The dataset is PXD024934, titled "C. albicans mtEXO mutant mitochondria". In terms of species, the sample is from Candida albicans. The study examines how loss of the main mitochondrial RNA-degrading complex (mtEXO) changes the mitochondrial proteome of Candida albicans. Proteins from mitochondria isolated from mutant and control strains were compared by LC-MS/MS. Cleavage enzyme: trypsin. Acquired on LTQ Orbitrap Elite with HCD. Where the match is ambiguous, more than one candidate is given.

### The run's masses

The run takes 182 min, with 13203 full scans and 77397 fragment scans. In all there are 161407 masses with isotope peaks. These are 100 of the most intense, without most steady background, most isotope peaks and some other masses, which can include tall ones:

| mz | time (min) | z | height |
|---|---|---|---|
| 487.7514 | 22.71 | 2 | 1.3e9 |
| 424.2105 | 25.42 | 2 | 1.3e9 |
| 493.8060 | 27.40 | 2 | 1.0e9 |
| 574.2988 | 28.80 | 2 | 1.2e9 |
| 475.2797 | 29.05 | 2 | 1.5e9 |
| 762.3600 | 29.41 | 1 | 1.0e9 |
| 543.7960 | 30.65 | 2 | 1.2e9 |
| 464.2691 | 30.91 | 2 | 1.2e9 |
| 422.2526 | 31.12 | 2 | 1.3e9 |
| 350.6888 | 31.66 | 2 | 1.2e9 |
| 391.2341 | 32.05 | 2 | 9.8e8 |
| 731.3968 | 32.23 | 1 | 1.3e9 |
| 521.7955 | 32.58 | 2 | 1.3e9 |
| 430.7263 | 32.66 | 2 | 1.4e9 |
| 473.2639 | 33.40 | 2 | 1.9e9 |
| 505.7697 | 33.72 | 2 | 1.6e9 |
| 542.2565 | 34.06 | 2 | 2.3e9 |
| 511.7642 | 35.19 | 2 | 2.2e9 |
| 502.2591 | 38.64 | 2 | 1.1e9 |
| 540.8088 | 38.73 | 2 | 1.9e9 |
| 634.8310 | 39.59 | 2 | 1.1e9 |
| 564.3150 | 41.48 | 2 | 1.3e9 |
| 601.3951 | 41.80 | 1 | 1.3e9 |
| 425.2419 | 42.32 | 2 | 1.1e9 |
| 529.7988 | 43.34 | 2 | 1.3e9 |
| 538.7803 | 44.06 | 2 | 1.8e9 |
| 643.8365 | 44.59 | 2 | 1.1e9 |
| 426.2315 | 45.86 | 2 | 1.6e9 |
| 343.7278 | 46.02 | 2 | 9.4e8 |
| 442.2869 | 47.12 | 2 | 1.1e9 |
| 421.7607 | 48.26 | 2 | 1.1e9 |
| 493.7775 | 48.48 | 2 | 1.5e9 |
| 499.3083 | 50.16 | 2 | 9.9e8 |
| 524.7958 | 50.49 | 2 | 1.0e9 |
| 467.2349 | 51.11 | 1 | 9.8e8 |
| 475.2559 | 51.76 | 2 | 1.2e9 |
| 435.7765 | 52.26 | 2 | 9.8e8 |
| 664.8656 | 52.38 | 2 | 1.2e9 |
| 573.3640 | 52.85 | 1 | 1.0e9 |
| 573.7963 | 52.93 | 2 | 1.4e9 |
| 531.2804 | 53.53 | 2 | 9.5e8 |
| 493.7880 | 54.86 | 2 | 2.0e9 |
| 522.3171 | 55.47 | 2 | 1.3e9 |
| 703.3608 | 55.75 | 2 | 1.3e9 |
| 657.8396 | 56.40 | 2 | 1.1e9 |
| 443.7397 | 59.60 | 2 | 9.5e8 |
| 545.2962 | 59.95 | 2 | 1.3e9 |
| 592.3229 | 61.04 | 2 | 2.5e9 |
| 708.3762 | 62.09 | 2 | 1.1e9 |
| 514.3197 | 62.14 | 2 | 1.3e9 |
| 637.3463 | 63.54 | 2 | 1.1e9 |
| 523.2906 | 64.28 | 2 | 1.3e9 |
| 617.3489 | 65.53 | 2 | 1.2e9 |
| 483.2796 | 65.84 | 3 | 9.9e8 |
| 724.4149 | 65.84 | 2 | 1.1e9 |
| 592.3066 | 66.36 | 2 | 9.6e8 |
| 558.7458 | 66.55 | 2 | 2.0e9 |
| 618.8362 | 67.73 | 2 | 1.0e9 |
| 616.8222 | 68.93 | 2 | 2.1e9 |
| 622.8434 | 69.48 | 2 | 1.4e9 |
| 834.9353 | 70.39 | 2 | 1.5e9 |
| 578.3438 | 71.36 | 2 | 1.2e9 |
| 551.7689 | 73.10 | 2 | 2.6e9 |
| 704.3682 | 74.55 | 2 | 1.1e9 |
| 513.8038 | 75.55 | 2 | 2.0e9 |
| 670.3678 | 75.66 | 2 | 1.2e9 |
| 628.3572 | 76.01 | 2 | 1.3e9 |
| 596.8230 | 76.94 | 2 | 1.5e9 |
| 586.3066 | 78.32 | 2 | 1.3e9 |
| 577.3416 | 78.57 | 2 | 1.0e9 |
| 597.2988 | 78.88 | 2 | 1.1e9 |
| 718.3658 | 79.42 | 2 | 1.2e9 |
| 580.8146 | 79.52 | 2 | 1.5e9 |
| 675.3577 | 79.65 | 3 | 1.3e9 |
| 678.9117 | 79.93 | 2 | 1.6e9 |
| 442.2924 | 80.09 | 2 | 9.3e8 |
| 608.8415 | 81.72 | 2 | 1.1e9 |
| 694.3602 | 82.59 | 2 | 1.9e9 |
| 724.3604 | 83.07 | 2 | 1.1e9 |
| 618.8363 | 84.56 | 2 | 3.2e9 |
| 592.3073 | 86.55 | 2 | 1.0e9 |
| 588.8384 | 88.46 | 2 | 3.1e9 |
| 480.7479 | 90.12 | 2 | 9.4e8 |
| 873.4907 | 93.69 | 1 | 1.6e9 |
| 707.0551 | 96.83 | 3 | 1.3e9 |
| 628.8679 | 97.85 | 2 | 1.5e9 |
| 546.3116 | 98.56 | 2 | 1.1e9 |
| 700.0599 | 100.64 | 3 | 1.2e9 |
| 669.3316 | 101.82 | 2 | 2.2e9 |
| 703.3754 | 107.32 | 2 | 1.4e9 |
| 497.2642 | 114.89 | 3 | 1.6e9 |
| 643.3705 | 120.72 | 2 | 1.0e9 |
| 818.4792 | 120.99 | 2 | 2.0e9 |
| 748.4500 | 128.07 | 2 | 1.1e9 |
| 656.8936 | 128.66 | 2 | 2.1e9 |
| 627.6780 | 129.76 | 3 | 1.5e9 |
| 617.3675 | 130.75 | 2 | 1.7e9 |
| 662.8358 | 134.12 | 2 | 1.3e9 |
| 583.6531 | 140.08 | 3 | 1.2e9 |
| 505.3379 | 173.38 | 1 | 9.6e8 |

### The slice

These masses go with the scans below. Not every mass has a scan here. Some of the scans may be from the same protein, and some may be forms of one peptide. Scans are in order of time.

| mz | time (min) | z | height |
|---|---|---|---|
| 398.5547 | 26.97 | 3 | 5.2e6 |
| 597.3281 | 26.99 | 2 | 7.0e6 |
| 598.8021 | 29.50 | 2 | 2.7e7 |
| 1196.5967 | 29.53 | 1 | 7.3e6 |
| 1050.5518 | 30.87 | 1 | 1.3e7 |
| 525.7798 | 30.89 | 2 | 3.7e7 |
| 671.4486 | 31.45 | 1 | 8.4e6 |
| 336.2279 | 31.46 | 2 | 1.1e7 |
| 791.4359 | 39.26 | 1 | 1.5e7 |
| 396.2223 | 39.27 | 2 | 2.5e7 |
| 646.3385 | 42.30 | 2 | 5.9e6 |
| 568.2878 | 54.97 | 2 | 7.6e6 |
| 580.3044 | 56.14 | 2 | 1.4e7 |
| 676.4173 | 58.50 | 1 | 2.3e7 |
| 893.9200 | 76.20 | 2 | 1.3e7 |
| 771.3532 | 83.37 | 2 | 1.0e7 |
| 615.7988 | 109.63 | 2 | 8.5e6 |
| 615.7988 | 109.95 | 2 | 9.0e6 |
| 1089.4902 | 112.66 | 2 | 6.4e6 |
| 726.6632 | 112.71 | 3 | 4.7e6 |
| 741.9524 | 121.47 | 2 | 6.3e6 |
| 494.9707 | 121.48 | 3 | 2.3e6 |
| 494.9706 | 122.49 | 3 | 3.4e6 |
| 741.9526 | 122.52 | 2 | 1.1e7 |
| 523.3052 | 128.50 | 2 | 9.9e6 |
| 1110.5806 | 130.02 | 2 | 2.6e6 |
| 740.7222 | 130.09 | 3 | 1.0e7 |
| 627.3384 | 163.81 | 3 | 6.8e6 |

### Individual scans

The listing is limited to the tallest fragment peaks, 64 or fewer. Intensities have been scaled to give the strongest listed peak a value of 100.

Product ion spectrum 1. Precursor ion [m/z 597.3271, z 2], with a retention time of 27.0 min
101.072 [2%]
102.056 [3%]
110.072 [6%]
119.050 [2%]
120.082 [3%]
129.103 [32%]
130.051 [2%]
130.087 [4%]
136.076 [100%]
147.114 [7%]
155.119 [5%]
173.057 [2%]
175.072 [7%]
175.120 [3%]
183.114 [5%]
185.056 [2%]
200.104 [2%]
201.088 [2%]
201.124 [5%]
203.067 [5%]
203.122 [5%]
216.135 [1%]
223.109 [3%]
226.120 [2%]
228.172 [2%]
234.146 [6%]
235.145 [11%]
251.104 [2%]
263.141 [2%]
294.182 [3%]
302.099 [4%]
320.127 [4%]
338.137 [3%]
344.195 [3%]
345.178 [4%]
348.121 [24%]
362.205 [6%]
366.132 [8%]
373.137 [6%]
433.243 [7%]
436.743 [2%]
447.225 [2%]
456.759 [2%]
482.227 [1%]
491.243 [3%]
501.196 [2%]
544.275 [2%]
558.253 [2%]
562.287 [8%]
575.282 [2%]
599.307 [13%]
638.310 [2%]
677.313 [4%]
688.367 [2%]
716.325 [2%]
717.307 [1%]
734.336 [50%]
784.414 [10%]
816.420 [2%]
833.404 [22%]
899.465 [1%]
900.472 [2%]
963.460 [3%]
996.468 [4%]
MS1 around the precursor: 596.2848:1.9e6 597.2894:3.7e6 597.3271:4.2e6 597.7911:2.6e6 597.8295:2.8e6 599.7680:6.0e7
Best candidate: [-17.0265]-QAVKPQQHFK
Confidence: high
Other possibilities: none in contention
Protein: Uncharacterized protein (CAALFM_CR00310CA, A0A1D8PRQ2)
Identified fragments: imm Q at 101.072 | imm H at 110.072 | imm F at 120.082 | y1-H2O+ at 129.103 | y1-NH3+ at 130.087 | y1+ at 147.114 | y2+ at 294.182 | y7++ at 456.759 | y6+ at 784.414 | b8+ at 900.472
Likely also present: VMM[+15.9949]QIQEGNK (2+), giving y4+ at 447.225 | y5+ at 575.282 | y6+ at 688.367 | y7+ at 816.420 | y8+ at 963.460

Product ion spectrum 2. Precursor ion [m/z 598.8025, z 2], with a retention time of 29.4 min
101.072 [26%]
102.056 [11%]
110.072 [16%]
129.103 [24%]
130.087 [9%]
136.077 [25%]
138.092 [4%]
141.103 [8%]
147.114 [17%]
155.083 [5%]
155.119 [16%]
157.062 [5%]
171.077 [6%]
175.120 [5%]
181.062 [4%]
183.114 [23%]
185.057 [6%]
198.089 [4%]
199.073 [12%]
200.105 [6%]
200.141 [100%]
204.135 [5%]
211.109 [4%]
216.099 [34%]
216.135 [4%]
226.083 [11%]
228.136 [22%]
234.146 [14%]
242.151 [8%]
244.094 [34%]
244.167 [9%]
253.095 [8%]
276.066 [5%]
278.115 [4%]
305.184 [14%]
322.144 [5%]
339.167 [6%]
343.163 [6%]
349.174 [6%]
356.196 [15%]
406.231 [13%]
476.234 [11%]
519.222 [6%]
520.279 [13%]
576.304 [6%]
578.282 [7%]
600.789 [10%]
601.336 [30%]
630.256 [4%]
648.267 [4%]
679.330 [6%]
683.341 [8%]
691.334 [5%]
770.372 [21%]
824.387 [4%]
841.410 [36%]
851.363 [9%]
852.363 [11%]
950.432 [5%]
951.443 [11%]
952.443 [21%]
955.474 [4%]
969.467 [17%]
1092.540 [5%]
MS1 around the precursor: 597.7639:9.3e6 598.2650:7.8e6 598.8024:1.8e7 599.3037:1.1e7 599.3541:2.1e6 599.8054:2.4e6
Best candidate: NLQASYNTASK
Confidence: very high
Other possibilities: none in contention
Protein: Uncharacterized protein (CAALFM_CR00310CA, A0A1D8PRQ2)
Identified fragments: imm Q at 101.072 | y1-H2O+ at 129.103 | y1-NH3+ at 130.087 | imm Y at 136.077 | y1+ at 147.114 | int NT-H2O at 198.089 | int QA at 200.105 | a2+ at 200.141 | b2-NH3+ at 211.109 | int NT at 216.099 | y2-H2O+ at 216.135 | b2+ at 228.136 | y2+ at 234.146 | int LQ at 242.151 | int YN at 278.115 | y3+ at 305.184 | int ASY at 322.144 | b3-NH3+ at 339.167 | b3+ at 356.196 | y4+ at 406.231 | y9-H2O++ at 476.234 | y5+ at 520.279 | y6+ at 683.341 | y7+ at 770.372 | y8-NH3+ at 824.387 | y8+ at 841.410 | y9-NH3+ at 952.443 | y9+ at 969.467
Likely also present: NEVC[+57.0215]DLNSDK (2+), giving b2+ at 244.094 | b3+ at 343.163 | y3+ at 349.174 | y5+ at 576.304 | y6+ at 691.334 | y7+ at 851.363 | y8+ at 950.432

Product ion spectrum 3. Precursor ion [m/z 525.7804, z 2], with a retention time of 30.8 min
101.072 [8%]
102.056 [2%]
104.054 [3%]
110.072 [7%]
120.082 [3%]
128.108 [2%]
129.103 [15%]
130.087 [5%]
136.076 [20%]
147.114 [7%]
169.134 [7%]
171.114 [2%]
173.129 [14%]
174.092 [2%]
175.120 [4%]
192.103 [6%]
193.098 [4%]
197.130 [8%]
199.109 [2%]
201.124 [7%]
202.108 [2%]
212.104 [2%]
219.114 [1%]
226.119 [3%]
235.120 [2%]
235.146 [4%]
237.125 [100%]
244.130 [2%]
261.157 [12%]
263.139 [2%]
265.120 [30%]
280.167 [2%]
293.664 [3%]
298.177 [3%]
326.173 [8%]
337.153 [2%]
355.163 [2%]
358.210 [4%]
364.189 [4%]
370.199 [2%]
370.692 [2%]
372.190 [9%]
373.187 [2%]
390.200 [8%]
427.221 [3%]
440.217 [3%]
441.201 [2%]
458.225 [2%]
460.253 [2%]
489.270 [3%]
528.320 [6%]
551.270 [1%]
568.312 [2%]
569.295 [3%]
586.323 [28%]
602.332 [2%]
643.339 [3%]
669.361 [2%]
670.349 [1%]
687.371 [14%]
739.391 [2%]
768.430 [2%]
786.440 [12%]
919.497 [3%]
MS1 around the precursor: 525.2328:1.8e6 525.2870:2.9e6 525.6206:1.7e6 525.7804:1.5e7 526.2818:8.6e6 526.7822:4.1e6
Best candidate: TYVTPVENK
Confidence: very high
Other possibilities: none in contention
Protein: Uncharacterized protein (CAALFM_CR00310CA, A0A1D8PRQ2)
Identified fragments: imm E at 102.056 | y1-H2O+ at 129.103 | y1-NH3+ at 130.087 | imm Y at 136.076 | y1+ at 147.114 | int PV-CO at 169.134 | int TP-CO at 171.114 | int VT-CO at 173.129 | int PV at 197.130 | int TP at 199.109 | int VT at 201.124 | int YV-CO at 235.146 | a2+ at 237.125 | y2-NH3+ at 244.130 | y2+ at 261.157 | int YV at 263.139 | b2+ at 265.120 | int VTP-H2O at 280.167 | y5++ at 293.664 | int VTP at 298.177 | int PVE at 326.173 | b3+ at 364.189 | y3-H2O+ at 372.190 | y3+ at 390.200 | int TPVE at 427.221 | int PVEN at 440.217 | y4+ at 489.270 | y5-H2O+ at 568.312 | y5-NH3+ at 569.295 | y5+ at 586.323 | y6-H2O+ at 669.361 | y6-NH3+ at 670.349 | y6+ at 687.371 | y7-H2O+ at 768.430 | y7+ at 786.440

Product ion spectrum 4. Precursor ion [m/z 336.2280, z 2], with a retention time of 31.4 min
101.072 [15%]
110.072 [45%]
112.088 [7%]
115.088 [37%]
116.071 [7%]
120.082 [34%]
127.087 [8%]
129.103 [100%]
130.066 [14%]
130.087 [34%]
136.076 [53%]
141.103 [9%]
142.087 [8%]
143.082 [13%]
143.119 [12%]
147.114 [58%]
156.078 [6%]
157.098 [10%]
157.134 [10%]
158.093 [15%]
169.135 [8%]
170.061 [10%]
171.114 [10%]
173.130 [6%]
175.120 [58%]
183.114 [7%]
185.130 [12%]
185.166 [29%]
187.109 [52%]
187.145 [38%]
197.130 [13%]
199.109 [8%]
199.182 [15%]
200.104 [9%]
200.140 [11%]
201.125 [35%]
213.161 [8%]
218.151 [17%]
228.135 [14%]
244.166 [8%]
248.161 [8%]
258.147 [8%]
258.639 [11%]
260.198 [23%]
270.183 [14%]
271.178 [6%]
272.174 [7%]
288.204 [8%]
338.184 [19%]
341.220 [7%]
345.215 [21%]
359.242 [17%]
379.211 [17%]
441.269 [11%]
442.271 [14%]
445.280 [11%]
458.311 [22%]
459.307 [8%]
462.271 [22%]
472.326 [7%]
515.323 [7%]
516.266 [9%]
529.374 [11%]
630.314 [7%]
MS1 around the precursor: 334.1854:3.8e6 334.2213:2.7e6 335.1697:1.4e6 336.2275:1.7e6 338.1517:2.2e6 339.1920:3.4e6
Best candidate: AAGVILK
Confidence: high
Other possibilities: none in contention
Protein: RuvB-like helicase 2 (RVB2, Q5AGZ9)
Identified fragments: a2+ at 115.088 | y1-H2O+ at 129.103 | y1-NH3+ at 130.087 | b2+ at 143.082 | y1+ at 147.114 | b3+ at 200.104 | y2+ at 260.198 | y5+ at 529.374

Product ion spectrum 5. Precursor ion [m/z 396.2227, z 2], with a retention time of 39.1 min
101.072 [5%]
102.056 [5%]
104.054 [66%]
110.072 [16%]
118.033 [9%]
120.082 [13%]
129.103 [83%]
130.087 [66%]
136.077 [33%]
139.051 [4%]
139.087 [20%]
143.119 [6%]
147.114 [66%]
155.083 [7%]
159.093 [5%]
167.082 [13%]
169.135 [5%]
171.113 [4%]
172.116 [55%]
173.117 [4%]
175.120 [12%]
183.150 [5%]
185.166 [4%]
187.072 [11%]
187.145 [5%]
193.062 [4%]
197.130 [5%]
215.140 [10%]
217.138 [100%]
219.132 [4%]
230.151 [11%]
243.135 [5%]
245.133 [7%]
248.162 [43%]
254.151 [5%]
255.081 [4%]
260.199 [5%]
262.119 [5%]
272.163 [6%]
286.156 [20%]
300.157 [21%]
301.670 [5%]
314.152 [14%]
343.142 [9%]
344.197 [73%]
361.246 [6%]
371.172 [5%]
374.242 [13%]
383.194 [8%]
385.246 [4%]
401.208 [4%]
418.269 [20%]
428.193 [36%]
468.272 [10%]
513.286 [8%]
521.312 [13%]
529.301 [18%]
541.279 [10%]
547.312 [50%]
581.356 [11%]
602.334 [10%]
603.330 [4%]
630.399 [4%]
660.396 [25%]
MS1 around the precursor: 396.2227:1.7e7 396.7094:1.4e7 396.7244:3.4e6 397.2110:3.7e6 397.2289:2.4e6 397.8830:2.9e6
Best candidate: MIEGLTK
Confidence: very high
Other possibilities: none in contention
Protein: RuvB-like helicase 2 (RVB2, Q5AGZ9)
Identified fragments: imm E at 102.056 | imm M at 104.054 | y1-H2O+ at 129.103 | y1-NH3+ at 130.087 | int GL-CO at 143.119 | y1+ at 147.114 | int GL at 171.113 | int EG at 187.072 | int LT-CO at 187.145 | int LT-H2O at 197.130 | int LT at 215.140 | a2+ at 217.138 | y2-H2O+ at 230.151 | int IE at 243.135 | b2+ at 245.133 | y2+ at 248.162 | int GLT-H2O at 254.151 | int GLT at 272.163 | int IEG at 300.157 | y3+ at 361.246 | int EGLT at 401.208 | y4+ at 418.269 | y5-H2O+ at 529.301 | y5+ at 547.312 | y6+ at 660.396

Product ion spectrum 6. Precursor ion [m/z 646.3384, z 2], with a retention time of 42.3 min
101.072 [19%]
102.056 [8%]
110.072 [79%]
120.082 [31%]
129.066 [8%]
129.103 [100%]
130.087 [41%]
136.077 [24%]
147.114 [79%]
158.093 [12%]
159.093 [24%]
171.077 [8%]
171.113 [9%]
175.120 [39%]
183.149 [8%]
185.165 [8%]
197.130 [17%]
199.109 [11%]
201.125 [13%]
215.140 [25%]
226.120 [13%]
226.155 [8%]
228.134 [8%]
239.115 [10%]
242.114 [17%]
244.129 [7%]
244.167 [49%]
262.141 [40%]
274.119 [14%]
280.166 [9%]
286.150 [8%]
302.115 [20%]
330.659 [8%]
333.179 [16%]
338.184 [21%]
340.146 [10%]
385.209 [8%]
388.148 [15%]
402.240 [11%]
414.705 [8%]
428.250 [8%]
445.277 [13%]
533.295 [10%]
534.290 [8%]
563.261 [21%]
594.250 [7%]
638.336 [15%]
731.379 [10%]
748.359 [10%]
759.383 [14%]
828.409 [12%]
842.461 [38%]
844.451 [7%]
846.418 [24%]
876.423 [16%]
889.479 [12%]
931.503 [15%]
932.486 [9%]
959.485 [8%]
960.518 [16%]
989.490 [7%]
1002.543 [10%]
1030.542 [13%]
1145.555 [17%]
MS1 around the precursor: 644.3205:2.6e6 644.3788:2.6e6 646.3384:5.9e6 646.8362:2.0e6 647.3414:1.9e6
Best candidate: RENYPVSLADK
Confidence: very high
Other possibilities: none in contention
Protein: Oxidoreductase-like domain-containing protein (CAALFM_C401930CA, Q5AMP6)
Identified fragments: imm E at 102.056 | y1-H2O+ at 129.103 | y1-NH3+ at 130.087 | imm Y at 136.077 | y1+ at 147.114 | y2-H2O+ at 244.129 | y2+ at 262.141 | b2+ at 286.150 | b5++ at 330.659 | y3+ at 333.179 | b7-H2O++ at 414.705 | y4-H2O+ at 428.250 | y5+ at 533.295 | b4+ at 563.261 | b6+ at 759.383 | b7-H2O+ at 828.409 | b7+ at 846.418 | y9-NH3+ at 989.490 | a9+ at 1002.543 | b9+ at 1030.542 | b10+ at 1145.555

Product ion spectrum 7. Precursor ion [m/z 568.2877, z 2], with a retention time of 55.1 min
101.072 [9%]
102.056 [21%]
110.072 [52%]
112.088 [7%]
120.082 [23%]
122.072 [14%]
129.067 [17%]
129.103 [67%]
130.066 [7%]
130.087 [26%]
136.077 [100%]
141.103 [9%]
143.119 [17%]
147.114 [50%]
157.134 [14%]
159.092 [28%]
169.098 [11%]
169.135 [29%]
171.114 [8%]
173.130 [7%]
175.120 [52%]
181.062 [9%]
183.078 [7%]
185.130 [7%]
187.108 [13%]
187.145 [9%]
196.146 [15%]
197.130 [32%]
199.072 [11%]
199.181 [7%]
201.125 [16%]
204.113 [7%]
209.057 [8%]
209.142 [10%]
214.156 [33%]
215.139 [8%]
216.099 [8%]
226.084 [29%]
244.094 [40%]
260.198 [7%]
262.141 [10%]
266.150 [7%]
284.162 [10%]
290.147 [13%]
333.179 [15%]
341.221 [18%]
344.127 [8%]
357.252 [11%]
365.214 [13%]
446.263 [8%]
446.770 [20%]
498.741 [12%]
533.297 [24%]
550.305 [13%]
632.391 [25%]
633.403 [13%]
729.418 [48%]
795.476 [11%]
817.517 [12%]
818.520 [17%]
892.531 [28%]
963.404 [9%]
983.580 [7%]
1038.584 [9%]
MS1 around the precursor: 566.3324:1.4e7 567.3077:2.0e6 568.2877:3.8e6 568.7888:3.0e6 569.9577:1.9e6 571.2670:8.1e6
Compared with scan 6, this peptide measures about 156.10 Da lighter. The peaks in common include that scan's y1+, y2+, y3+ and y5+.
Best candidate: ENYPVSLADK
Confidence: very high
Other possibilities: none in contention
Protein: Oxidoreductase-like domain-containing protein (CAALFM_C401930CA, Q5AMP6)
Identified fragments: a1+ at 102.056 | y1-H2O+ at 129.103 | y1-NH3+ at 130.087 | imm Y at 136.077 | y1+ at 147.114 | a2+ at 216.099 | b2-H2O+ at 226.084 | b2+ at 244.094 | y2+ at 262.141 | int PVS-H2O at 266.150 | int PVS at 284.162 | y3+ at 333.179 | y7++ at 365.214 | y4+ at 446.263 | y5+ at 533.297 | y7+ at 729.418

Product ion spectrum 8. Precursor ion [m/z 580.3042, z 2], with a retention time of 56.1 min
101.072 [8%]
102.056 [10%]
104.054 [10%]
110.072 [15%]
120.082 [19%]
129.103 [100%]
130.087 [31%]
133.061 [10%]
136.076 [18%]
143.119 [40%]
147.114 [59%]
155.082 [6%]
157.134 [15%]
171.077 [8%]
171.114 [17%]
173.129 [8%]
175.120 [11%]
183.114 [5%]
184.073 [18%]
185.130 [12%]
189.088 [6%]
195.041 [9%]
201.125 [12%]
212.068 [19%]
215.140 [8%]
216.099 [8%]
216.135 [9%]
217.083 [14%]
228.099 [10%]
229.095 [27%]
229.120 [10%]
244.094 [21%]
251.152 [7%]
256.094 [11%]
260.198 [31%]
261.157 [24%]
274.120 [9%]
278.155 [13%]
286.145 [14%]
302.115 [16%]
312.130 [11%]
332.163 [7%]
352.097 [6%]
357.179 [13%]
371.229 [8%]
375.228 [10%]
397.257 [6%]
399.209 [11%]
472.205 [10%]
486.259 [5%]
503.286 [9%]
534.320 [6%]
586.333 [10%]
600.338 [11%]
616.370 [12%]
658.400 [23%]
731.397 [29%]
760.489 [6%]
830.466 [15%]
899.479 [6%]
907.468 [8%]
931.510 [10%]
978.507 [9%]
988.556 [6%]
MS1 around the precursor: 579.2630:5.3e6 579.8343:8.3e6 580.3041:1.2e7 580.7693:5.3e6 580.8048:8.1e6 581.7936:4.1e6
Best candidate: NNTVDLQDIK
Confidence: very high
Other possibilities: none in contention
Protein: RuvB-like helicase 2 (RVB2, Q5AGZ9)
Identified fragments: imm Q at 101.072 | y1-H2O+ at 129.103 | y1-NH3+ at 130.087 | y1+ at 147.114 | b2-NH3+ at 212.068 | b2+ at 229.095 | y2+ at 260.198 | b3-H2O+ at 312.130 | int DLQ at 357.179 | y3+ at 375.228 | int DLQD at 472.205 | y4-NH3+ at 486.259 | y4+ at 503.286 | y5+ at 616.370 | y6+ at 731.397 | y7+ at 830.466 | y8+ at 931.510

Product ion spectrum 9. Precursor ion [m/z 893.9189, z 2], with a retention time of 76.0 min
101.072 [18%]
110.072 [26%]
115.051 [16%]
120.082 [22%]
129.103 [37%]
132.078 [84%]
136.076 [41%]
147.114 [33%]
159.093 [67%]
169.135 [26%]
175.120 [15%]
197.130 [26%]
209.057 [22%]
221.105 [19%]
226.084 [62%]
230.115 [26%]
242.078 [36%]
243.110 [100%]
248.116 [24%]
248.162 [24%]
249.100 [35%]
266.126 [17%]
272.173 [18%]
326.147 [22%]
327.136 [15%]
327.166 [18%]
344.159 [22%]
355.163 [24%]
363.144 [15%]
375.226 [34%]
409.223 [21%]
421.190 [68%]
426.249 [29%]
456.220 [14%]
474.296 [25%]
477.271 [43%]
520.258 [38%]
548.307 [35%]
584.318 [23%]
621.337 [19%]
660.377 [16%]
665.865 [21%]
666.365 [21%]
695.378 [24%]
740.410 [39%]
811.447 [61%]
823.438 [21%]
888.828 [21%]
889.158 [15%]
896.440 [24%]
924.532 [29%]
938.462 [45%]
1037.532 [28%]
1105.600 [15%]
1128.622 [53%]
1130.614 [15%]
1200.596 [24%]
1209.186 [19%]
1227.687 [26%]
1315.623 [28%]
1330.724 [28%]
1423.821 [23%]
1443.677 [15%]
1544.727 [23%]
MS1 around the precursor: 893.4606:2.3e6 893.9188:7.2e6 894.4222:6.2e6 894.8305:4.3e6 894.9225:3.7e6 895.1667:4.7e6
Best candidate: NQTQDYVDQFATQTK
Confidence: very high
Other possibilities: none in contention
Protein: Uncharacterized protein (CAALFM_CR00310CA, A0A1D8PRQ2)
Identified fragments: imm Q at 101.072 | imm F at 120.082 | y1-H2O+ at 129.103 | imm Y at 136.076 | y1+ at 147.114 | b2-NH3+ at 226.084 | b2+ at 243.110 | y2+ at 248.162 | b3-H2O+ at 326.147 | b3-NH3+ at 327.136 | b3+ at 344.159 | y4+ at 477.271 | y5+ at 548.307 | y6+ at 695.378 | y7+ at 823.438 | y8+ at 938.462 | y9+ at 1037.532 | y10+ at 1200.596 | y11+ at 1315.623 | y12+ at 1443.677 | y13+ at 1544.727
Likely also present: QHNLTRPEGPKPVVGFIAGVSAPPGR (3+), giving y1+ at 175.120 | b2+ at 266.126 | y4+ at 426.249 | y6+ at 584.318 | y8+ at 740.410 | y9+ at 811.447 | y10+ at 924.532 | y12+ at 1128.622 | y13+ at 1227.687 | y15+ at 1423.821

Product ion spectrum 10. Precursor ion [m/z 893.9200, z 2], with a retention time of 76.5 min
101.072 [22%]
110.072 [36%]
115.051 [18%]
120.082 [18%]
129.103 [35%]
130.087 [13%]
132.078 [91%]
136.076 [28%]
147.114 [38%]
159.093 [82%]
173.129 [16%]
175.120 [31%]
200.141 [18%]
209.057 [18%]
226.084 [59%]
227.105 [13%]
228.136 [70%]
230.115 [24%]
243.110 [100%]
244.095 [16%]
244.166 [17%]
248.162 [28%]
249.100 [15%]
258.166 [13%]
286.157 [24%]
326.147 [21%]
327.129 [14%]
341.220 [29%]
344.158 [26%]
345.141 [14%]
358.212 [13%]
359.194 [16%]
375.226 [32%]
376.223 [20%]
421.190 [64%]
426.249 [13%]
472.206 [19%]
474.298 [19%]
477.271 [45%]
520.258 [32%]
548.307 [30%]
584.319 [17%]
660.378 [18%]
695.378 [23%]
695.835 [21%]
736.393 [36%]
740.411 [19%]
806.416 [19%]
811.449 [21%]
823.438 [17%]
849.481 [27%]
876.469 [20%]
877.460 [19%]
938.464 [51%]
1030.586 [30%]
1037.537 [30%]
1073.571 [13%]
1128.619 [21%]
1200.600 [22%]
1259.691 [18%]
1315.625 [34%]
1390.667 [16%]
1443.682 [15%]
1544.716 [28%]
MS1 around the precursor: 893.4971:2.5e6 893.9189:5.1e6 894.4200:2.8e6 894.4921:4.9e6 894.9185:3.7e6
Same precursor as scan 9. Shared peaks include scan 9's y6+, y7+, y8+, y9+, y10+, y11+, y12+ and y13+.
Best candidate: NQTQDYVDQFATQTK
Confidence: very high
Other possibilities: none in contention
Protein: Uncharacterized protein (CAALFM_CR00310CA, A0A1D8PRQ2)
Identified fragments: imm Q at 101.072 | imm F at 120.082 | y1-H2O+ at 129.103 | y1-NH3+ at 130.087 | imm Y at 136.076 | y1+ at 147.114 | b2-NH3+ at 226.084 | int QT at 230.115 | b2+ at 243.110 | int QD at 244.095 | y2+ at 248.162 | b3-H2O+ at 326.147 | b3-NH3+ at 327.129 | b3+ at 344.158 | int TQD at 345.141 | y3-H2O+ at 358.212 | y3-NH3+ at 359.194 | y3+ at 376.223 | y4+ at 477.271 | y5+ at 548.307 | y6+ at 695.378 | y7-NH3+ at 806.416 | y7+ at 823.438 | y8+ at 938.464 | y9+ at 1037.537 | y10+ at 1200.600 | y11+ at 1315.625 | y12+ at 1443.682 | y13+ at 1544.716

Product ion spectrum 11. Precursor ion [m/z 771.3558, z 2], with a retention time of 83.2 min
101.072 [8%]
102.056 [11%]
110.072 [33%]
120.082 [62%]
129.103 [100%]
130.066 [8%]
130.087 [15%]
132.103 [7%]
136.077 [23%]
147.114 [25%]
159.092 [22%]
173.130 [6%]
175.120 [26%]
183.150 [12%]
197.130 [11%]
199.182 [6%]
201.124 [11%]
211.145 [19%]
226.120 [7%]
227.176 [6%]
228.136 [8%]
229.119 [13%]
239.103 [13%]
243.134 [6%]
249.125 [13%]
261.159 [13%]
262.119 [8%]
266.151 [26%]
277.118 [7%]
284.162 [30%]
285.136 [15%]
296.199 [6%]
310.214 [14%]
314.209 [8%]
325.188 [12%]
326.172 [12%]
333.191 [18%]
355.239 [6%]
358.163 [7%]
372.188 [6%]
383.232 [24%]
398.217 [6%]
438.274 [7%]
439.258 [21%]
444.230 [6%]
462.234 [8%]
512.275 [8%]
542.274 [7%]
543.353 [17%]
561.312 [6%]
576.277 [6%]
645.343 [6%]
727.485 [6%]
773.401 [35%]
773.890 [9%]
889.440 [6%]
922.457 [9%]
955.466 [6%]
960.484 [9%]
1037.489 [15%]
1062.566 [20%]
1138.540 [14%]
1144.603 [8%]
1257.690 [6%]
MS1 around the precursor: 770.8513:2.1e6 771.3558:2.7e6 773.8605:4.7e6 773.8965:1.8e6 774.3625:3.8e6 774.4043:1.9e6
Best candidate: not identified

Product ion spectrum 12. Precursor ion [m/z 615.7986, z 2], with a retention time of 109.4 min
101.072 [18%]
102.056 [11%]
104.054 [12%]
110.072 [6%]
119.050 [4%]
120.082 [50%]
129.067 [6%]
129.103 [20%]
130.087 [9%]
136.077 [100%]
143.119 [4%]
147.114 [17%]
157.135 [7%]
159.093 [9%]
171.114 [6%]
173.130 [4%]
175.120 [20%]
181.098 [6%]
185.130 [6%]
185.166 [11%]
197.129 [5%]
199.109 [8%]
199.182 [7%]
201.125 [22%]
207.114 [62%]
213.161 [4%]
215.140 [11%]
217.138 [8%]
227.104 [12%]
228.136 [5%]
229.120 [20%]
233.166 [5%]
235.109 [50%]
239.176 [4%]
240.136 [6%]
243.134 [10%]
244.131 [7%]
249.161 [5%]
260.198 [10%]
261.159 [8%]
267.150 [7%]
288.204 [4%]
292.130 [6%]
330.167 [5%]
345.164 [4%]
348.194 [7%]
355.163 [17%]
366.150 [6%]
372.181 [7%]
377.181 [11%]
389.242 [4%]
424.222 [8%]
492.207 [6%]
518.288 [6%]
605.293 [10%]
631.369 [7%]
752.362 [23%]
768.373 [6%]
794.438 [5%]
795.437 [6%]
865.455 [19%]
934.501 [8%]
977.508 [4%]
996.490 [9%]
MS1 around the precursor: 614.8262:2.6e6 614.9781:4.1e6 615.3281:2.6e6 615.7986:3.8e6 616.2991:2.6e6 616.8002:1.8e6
Best candidate: AYMLFLDSDR
Confidence: very high
Other possibilities: none in contention
Protein: RuvB-like helicase 2 (RVB2, Q5AGZ9)
Identified fragments: imm M at 104.054 | imm F at 120.082 | imm Y at 136.077 | y1+ at 175.120 | int LD-CO at 201.125 | a2+ at 207.114 | int LD at 229.120 | int LF-CO at 233.166 | b2+ at 235.109 | int LF at 261.159 | b3+ at 366.150 | y3+ at 377.181 | y7-H2O++ at 424.222 | y4+ at 492.207 | y5+ at 605.293 | y6+ at 752.362 | y7+ at 865.455 | y8+ at 996.490

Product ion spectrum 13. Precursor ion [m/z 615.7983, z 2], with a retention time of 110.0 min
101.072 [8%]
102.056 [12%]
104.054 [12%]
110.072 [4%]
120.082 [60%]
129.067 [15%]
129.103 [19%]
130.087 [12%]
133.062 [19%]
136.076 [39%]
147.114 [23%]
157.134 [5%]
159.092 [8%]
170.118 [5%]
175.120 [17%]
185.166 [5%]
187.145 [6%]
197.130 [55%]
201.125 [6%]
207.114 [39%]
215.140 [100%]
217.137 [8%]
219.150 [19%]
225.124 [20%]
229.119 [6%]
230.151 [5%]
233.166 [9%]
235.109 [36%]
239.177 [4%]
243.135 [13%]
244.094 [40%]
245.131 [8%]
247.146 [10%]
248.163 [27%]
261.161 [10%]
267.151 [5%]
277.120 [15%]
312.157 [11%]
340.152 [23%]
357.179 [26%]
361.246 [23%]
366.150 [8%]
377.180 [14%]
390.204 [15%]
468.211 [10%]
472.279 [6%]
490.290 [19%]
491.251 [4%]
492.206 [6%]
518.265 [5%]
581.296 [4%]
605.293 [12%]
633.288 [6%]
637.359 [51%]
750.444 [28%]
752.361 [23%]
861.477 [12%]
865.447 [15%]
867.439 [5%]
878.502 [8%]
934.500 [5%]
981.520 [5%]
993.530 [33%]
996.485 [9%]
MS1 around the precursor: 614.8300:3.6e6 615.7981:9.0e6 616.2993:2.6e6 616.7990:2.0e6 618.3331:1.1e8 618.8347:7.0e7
Same precursor as scan 12. Shared peaks include that scan's b3+, y1+, y3+, y4+, y5+, y6+, y7+ and y8+.
Best candidate: AYMLFLDSDR
Confidence: very high
Other possibilities: none in contention
Protein: RuvB-like helicase 2 (RVB2, Q5AGZ9)
Identified fragments: imm M at 104.054 | imm F at 120.082 | imm Y at 136.076 | y1+ at 175.120 | a2+ at 207.114 | b2+ at 235.109 | b3+ at 366.150 | y3+ at 377.180 | y4+ at 492.206 | y5+ at 605.293 | y6+ at 752.361 | y7+ at 865.447 | y8+ at 996.485

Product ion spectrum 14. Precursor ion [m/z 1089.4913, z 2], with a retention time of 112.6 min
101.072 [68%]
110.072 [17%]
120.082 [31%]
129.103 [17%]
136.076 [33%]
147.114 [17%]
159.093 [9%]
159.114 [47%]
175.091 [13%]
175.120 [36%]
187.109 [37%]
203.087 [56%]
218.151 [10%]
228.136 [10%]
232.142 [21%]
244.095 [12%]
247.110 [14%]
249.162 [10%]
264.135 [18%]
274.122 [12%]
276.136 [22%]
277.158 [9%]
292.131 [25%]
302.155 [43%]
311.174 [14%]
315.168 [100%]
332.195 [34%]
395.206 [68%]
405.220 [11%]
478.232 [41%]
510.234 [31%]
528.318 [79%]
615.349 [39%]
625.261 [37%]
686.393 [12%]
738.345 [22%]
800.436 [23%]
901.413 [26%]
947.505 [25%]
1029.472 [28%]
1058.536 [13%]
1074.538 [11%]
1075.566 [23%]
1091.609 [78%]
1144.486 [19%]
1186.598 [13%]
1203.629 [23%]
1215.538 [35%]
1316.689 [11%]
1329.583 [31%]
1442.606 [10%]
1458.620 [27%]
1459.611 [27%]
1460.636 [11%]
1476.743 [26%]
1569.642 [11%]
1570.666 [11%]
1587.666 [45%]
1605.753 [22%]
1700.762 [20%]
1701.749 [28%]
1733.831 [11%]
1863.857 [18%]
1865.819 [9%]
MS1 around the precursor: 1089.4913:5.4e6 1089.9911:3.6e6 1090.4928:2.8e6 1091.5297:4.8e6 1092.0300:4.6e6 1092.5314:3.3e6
Best candidate: SVQYLEENADQYIDDYGR
Confidence: very high
Other possibilities: none in contention
Protein: RuvB-like helicase 2 (RVB2, Q5AGZ9)
Identified fragments: imm Q at 101.072 | imm Y at 136.076 | a2+ at 159.114 | y1+ at 175.120 | b2+ at 187.109 | int VQ at 228.136 | y2+ at 232.142 | int EN at 244.095 | int YL-CO at 249.162 | int QY-CO at 264.135 | int YL at 277.158 | int QY at 292.131 | b3+ at 315.168 | y3+ at 395.206 | b4+ at 478.232 | y4+ at 510.234 | y5+ at 625.261 | y6+ at 738.345 | y7+ at 901.413 | y8+ at 1029.472 | y10+ at 1215.538 | y11+ at 1329.583 | y12+ at 1458.620 | y12+ 13C at 1459.611 | y13-H2O+ at 1569.642 | y13+ at 1587.666 | y14+ at 1700.762

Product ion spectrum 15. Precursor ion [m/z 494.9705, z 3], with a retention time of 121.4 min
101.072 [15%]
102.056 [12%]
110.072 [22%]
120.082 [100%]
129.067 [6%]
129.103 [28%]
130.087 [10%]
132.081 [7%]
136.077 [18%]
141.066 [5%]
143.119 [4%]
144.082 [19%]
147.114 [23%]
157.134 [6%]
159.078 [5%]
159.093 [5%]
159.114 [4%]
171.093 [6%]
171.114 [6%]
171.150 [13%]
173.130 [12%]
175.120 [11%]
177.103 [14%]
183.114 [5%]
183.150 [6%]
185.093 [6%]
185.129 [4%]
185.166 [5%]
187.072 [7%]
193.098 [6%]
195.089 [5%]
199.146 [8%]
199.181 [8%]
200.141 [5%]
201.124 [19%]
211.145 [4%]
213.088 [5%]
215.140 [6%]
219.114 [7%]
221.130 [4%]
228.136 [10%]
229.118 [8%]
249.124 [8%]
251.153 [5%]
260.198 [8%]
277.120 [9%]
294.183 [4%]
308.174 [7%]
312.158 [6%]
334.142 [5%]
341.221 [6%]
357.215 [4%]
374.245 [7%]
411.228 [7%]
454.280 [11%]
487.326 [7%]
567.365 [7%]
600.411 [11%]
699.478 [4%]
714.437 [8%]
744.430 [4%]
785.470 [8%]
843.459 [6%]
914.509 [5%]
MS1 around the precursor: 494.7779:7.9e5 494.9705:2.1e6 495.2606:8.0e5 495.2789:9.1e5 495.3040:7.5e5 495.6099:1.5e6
Best candidate: VVETVQQVLINLK
Confidence: very high
Other possibilities: none in contention
Protein: Uncharacterized protein (CAALFM_CR00310CA, A0A1D8PRQ2)
Identified fragments: imm Q at 101.072 | imm E at 102.056 | y1-H2O+ at 129.103 | y1-NH3+ at 130.087 | y1+ at 147.114 | a2+ at 171.150 | b2+ at 199.146 | y2+ at 260.198 | y3-NH3+ at 357.215 | y3+ at 374.245 | b4-H2O+ at 411.228 | y4+ at 487.326 | y5+ at 600.411 | y6+ at 699.478

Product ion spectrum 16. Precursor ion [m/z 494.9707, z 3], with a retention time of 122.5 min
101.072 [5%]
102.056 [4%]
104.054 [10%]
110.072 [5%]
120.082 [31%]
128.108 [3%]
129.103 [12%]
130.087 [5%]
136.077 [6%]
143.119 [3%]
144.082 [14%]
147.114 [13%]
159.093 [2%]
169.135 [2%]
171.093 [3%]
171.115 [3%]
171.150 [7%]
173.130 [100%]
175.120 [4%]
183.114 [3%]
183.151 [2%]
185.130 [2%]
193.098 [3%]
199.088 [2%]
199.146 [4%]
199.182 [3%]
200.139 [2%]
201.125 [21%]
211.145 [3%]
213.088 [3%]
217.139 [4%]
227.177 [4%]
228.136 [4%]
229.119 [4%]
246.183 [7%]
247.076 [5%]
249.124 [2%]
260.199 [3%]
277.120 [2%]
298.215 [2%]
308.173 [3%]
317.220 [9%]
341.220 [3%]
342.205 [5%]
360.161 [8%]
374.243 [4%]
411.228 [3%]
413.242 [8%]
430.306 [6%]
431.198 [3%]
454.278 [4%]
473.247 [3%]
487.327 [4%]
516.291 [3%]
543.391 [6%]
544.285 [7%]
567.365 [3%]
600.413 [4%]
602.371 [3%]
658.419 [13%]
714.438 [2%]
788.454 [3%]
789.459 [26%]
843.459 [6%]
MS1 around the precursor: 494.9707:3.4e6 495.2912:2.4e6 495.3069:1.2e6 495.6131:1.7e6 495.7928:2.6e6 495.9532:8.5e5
Same precursor as scan 15. Shared peaks include that scan's b2+, y1+, y2+, y3+, y4+ and y5+.
Best candidate: VVETVQQVLINLK
Confidence: high
Other possibilities: none in contention
Protein: Uncharacterized protein (CAALFM_CR00310CA, A0A1D8PRQ2)
Identified fragments: imm Q at 101.072 | imm E at 102.056 | y1-H2O+ at 129.103 | y1-NH3+ at 130.087 | y1+ at 147.114 | a2+ at 171.150 | b2+ at 199.146 | y2+ at 260.199 | y3+ at 374.243 | b4-H2O+ at 411.228 | y4+ at 487.327 | y5+ at 600.413
Likely also present: SLMDILAVK (2+), giving b2+ at 201.125 | y2+ at 246.183 | y3+ at 317.220 | y4+ at 430.306 | y5+ at 543.391 | y6+ at 658.419 | y7+ at 789.459

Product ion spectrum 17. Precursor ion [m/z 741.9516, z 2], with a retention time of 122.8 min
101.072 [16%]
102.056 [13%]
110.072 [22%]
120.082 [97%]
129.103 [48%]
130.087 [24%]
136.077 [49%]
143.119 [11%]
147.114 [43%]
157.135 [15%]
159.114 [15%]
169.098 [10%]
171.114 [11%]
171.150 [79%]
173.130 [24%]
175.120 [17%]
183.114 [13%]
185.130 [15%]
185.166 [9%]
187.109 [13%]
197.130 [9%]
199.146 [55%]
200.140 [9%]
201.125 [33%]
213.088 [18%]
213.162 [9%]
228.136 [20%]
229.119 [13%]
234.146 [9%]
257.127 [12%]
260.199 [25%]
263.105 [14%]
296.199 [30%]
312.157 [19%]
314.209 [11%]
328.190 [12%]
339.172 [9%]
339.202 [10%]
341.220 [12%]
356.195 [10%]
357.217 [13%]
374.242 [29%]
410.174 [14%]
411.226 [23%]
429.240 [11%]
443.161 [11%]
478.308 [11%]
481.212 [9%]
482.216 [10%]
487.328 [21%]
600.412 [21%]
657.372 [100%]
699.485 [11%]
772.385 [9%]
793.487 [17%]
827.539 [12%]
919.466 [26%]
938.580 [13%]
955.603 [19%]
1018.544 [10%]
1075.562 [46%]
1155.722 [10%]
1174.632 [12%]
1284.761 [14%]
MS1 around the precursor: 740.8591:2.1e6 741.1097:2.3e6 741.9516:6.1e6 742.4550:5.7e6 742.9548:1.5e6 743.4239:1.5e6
Same neutral mass as scan 15, in a different charge state. The peaks in common include scan 15's b2+, y1+, y2+, y3+, y4+, y5+ and y6+.
Best candidate: VVETVQQVLINLK
Confidence: very high
Other possibilities: none in contention
Protein: Uncharacterized protein (CAALFM_CR00310CA, A0A1D8PRQ2)
Identified fragments: imm Q at 101.072 | imm E at 102.056 | y1-H2O+ at 129.103 | y1-NH3+ at 130.087 | y1+ at 147.114 | a2+ at 171.150 | b2+ at 199.146 | y2+ at 260.199 | b3+ at 328.190 | int QVL at 341.220 | int VQQ at 356.195 | y3-NH3+ at 357.217 | y3+ at 374.242 | b4-H2O+ at 411.226 | b4+ at 429.240 | y8++ at 478.308 | y4+ at 487.328 | y5+ at 600.412 | y6+ at 699.485 | y7+ at 827.539 | y8-NH3+ at 938.580 | y8+ at 955.603 | y10+ at 1155.722 | y11+ at 1284.761

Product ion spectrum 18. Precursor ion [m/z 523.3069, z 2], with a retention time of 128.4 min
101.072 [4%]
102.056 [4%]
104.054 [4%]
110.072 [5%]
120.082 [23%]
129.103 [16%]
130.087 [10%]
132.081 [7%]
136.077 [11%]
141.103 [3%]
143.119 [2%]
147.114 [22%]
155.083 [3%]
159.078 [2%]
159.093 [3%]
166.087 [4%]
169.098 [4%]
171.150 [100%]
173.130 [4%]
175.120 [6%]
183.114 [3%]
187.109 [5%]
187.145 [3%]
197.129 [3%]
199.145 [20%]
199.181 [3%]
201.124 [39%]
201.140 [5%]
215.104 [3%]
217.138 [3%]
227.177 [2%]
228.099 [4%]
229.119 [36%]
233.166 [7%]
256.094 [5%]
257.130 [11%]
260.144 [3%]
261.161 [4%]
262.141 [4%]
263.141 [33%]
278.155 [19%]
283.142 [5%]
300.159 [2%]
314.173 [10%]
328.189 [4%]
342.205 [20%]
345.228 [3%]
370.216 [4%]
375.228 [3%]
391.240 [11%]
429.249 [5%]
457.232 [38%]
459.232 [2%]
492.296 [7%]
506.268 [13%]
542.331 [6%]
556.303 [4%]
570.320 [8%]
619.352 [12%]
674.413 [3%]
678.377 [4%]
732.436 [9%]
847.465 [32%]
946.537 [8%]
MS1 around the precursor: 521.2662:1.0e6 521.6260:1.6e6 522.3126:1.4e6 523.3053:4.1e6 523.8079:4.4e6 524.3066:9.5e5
Best candidate: VVDILDIMK
Confidence: very high
Other possibilities: none in contention
Protein: Trs33p (TRS33, Q5AH42)
Identified fragments: imm M at 104.054 | y1-H2O+ at 129.103 | y1-NH3+ at 130.087 | y1+ at 147.114 | a2+ at 171.150 | int VD-CO at 187.109 | b2+ at 199.145 | int IL-CO at 199.181 | int DI-CO at 201.124 | int VD at 215.104 | int IL at 227.177 | int DI at 229.119 | y2-H2O+ at 260.144 | y2+ at 278.155 | b3+ at 314.173 | int VDI at 328.189 | int DIL at 342.205 | y3+ at 391.240 | int DILD at 457.232 | y4+ at 506.268 | y5+ at 619.352 | y6+ at 732.436 | y7+ at 847.465 | y8+ at 946.537

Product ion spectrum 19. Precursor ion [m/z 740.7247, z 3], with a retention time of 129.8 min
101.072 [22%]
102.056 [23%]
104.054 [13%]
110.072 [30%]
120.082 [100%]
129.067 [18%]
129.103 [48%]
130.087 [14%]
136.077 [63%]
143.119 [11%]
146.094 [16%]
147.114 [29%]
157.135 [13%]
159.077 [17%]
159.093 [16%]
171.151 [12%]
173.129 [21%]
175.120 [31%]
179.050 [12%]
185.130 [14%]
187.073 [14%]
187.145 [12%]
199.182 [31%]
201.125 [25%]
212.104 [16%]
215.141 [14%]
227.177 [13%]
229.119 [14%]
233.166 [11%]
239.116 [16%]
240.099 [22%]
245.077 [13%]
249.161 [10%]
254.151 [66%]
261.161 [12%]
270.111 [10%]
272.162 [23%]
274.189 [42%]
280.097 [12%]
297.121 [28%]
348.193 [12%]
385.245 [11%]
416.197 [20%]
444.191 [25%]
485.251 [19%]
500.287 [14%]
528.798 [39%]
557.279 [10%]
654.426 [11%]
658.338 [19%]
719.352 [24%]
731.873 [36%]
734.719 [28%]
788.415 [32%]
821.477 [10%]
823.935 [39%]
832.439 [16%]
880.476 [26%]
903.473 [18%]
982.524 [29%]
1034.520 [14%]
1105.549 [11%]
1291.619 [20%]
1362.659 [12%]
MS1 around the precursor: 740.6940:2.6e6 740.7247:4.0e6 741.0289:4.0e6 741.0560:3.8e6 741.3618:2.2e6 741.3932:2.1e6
Best candidate: QQGFLALFSGDTGEIRPEVR
Confidence: very high
Other possibilities: none in contention
Protein: RuvB-like helicase 2 (RVB2, Q5AGZ9)
Identified fragments: a1+ at 101.072 | imm E at 102.056 | imm F at 120.082 | y1+ at 175.120 | b2-H2O+ at 239.116 | b2-NH3+ at 240.099 | y2+ at 274.189 | b3-NH3+ at 297.121 | int LFS at 348.193 | y6++ at 385.245 | b4-NH3+ at 444.191 | y4+ at 500.287 | y9++ at 528.798 | b5-NH3+ at 557.279 | y12++ at 658.338 | y13++ at 731.873 | precursor-H2O+++ at 734.719 | y14++ at 788.415 | y15++ at 823.935 | y16++ at 880.476 | y18++ at 982.524

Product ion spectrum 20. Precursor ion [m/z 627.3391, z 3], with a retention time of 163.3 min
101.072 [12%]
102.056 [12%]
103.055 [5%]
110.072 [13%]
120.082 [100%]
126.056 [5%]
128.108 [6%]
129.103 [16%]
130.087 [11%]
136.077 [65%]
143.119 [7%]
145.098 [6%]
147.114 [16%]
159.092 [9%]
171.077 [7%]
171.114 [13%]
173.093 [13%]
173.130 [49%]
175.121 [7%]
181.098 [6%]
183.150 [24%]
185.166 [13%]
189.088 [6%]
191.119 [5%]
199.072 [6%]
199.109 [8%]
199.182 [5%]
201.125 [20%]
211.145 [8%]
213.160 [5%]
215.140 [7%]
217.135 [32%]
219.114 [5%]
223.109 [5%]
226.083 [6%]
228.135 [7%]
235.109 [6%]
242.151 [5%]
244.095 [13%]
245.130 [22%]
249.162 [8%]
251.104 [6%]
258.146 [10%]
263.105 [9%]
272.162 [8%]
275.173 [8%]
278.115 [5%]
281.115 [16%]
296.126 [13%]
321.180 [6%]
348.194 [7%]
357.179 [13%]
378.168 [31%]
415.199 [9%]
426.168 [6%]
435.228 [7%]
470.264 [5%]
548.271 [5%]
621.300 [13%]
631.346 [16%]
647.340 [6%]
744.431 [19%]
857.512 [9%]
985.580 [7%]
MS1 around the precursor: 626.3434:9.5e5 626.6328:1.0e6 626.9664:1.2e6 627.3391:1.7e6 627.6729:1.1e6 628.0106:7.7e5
Best candidate: unidentified

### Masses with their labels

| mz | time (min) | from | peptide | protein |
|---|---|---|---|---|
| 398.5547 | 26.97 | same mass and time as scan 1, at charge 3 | [-17.0265]-QAVKPQQHFK | Uncharacterized protein (A0A1D8PRQ2) |
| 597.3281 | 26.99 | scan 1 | [-17.0265]-QAVKPQQHFK | Uncharacterized protein (A0A1D8PRQ2) |
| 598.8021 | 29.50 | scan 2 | NLQASYNTASK | Uncharacterized protein (A0A1D8PRQ2) |
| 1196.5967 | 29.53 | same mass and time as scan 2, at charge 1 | NLQASYNTASK | Uncharacterized protein (A0A1D8PRQ2) |
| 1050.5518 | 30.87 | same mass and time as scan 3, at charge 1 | TYVTPVENK | Uncharacterized protein (A0A1D8PRQ2) |
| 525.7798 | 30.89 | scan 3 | TYVTPVENK | Uncharacterized protein (A0A1D8PRQ2) |
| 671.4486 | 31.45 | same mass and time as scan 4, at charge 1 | AAGVILK | RVB2 |
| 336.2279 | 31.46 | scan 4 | AAGVILK | RVB2 |
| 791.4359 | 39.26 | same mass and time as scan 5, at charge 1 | MIEGLTK | RVB2 |
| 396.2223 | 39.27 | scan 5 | MIEGLTK | RVB2 |
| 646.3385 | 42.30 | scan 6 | RENYPVSLADK | Oxidoreductase-like domain-containing protein (Q5AMP6) |
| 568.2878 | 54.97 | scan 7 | ENYPVSLADK | Oxidoreductase-like domain-containing protein (Q5AMP6) |
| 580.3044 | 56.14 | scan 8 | NNTVDLQDIK | RVB2 |
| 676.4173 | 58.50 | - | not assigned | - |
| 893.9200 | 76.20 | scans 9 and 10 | NQTQDYVDQFATQTK | Uncharacterized protein (A0A1D8PRQ2) |
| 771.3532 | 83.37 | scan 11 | not assigned | - |
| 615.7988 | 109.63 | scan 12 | AYMLFLDSDR | RVB2 |
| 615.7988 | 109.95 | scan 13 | AYMLFLDSDR | RVB2 |
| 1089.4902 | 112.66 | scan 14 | SVQYLEENADQYIDDYGR | RVB2 |
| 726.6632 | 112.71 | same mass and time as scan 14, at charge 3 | SVQYLEENADQYIDDYGR | RVB2 |
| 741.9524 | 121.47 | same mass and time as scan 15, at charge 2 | VVETVQQVLINLK | Uncharacterized protein (A0A1D8PRQ2) |
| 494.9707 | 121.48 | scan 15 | VVETVQQVLINLK | Uncharacterized protein (A0A1D8PRQ2) |
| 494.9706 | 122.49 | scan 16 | VVETVQQVLINLK | Uncharacterized protein (A0A1D8PRQ2) |
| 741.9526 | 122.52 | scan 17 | VVETVQQVLINLK | Uncharacterized protein (A0A1D8PRQ2) |
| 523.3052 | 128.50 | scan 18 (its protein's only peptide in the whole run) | VVDILDIMK | TRS33 (rests on one peptide) |
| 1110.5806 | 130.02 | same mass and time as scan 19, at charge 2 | QQGFLALFSGDTGEIRPEVR | RVB2 |
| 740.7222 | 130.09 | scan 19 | QQGFLALFSGDTGEIRPEVR | RVB2 |
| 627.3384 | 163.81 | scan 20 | not assigned | - |

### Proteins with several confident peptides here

- Scans 1, 2, 3, 9, 10, 15, 16 and 17: 5 peptides of Uncharacterized protein (CAALFM_CR00310CA, A0A1D8PRQ2). These scans cover residues 10-19, 106-114, 140-152, 187-197 and 212-226 of its 258 residues.
- Scans 4, 5, 8, 12, 13, 14 and 19: 6 peptides of RuvB-like helicase 2 (RVB2, Q5AGZ9). These scans cover residues 57-63, 179-185, 255-274, 419-428 and 430-457 of its 498 residues.
- Scans 6 and 7: 2 peptides of Oxidoreductase-like domain-containing protein (CAALFM_C401930CA, Q5AMP6). These scans cover residues 175-185 of its 235 residues.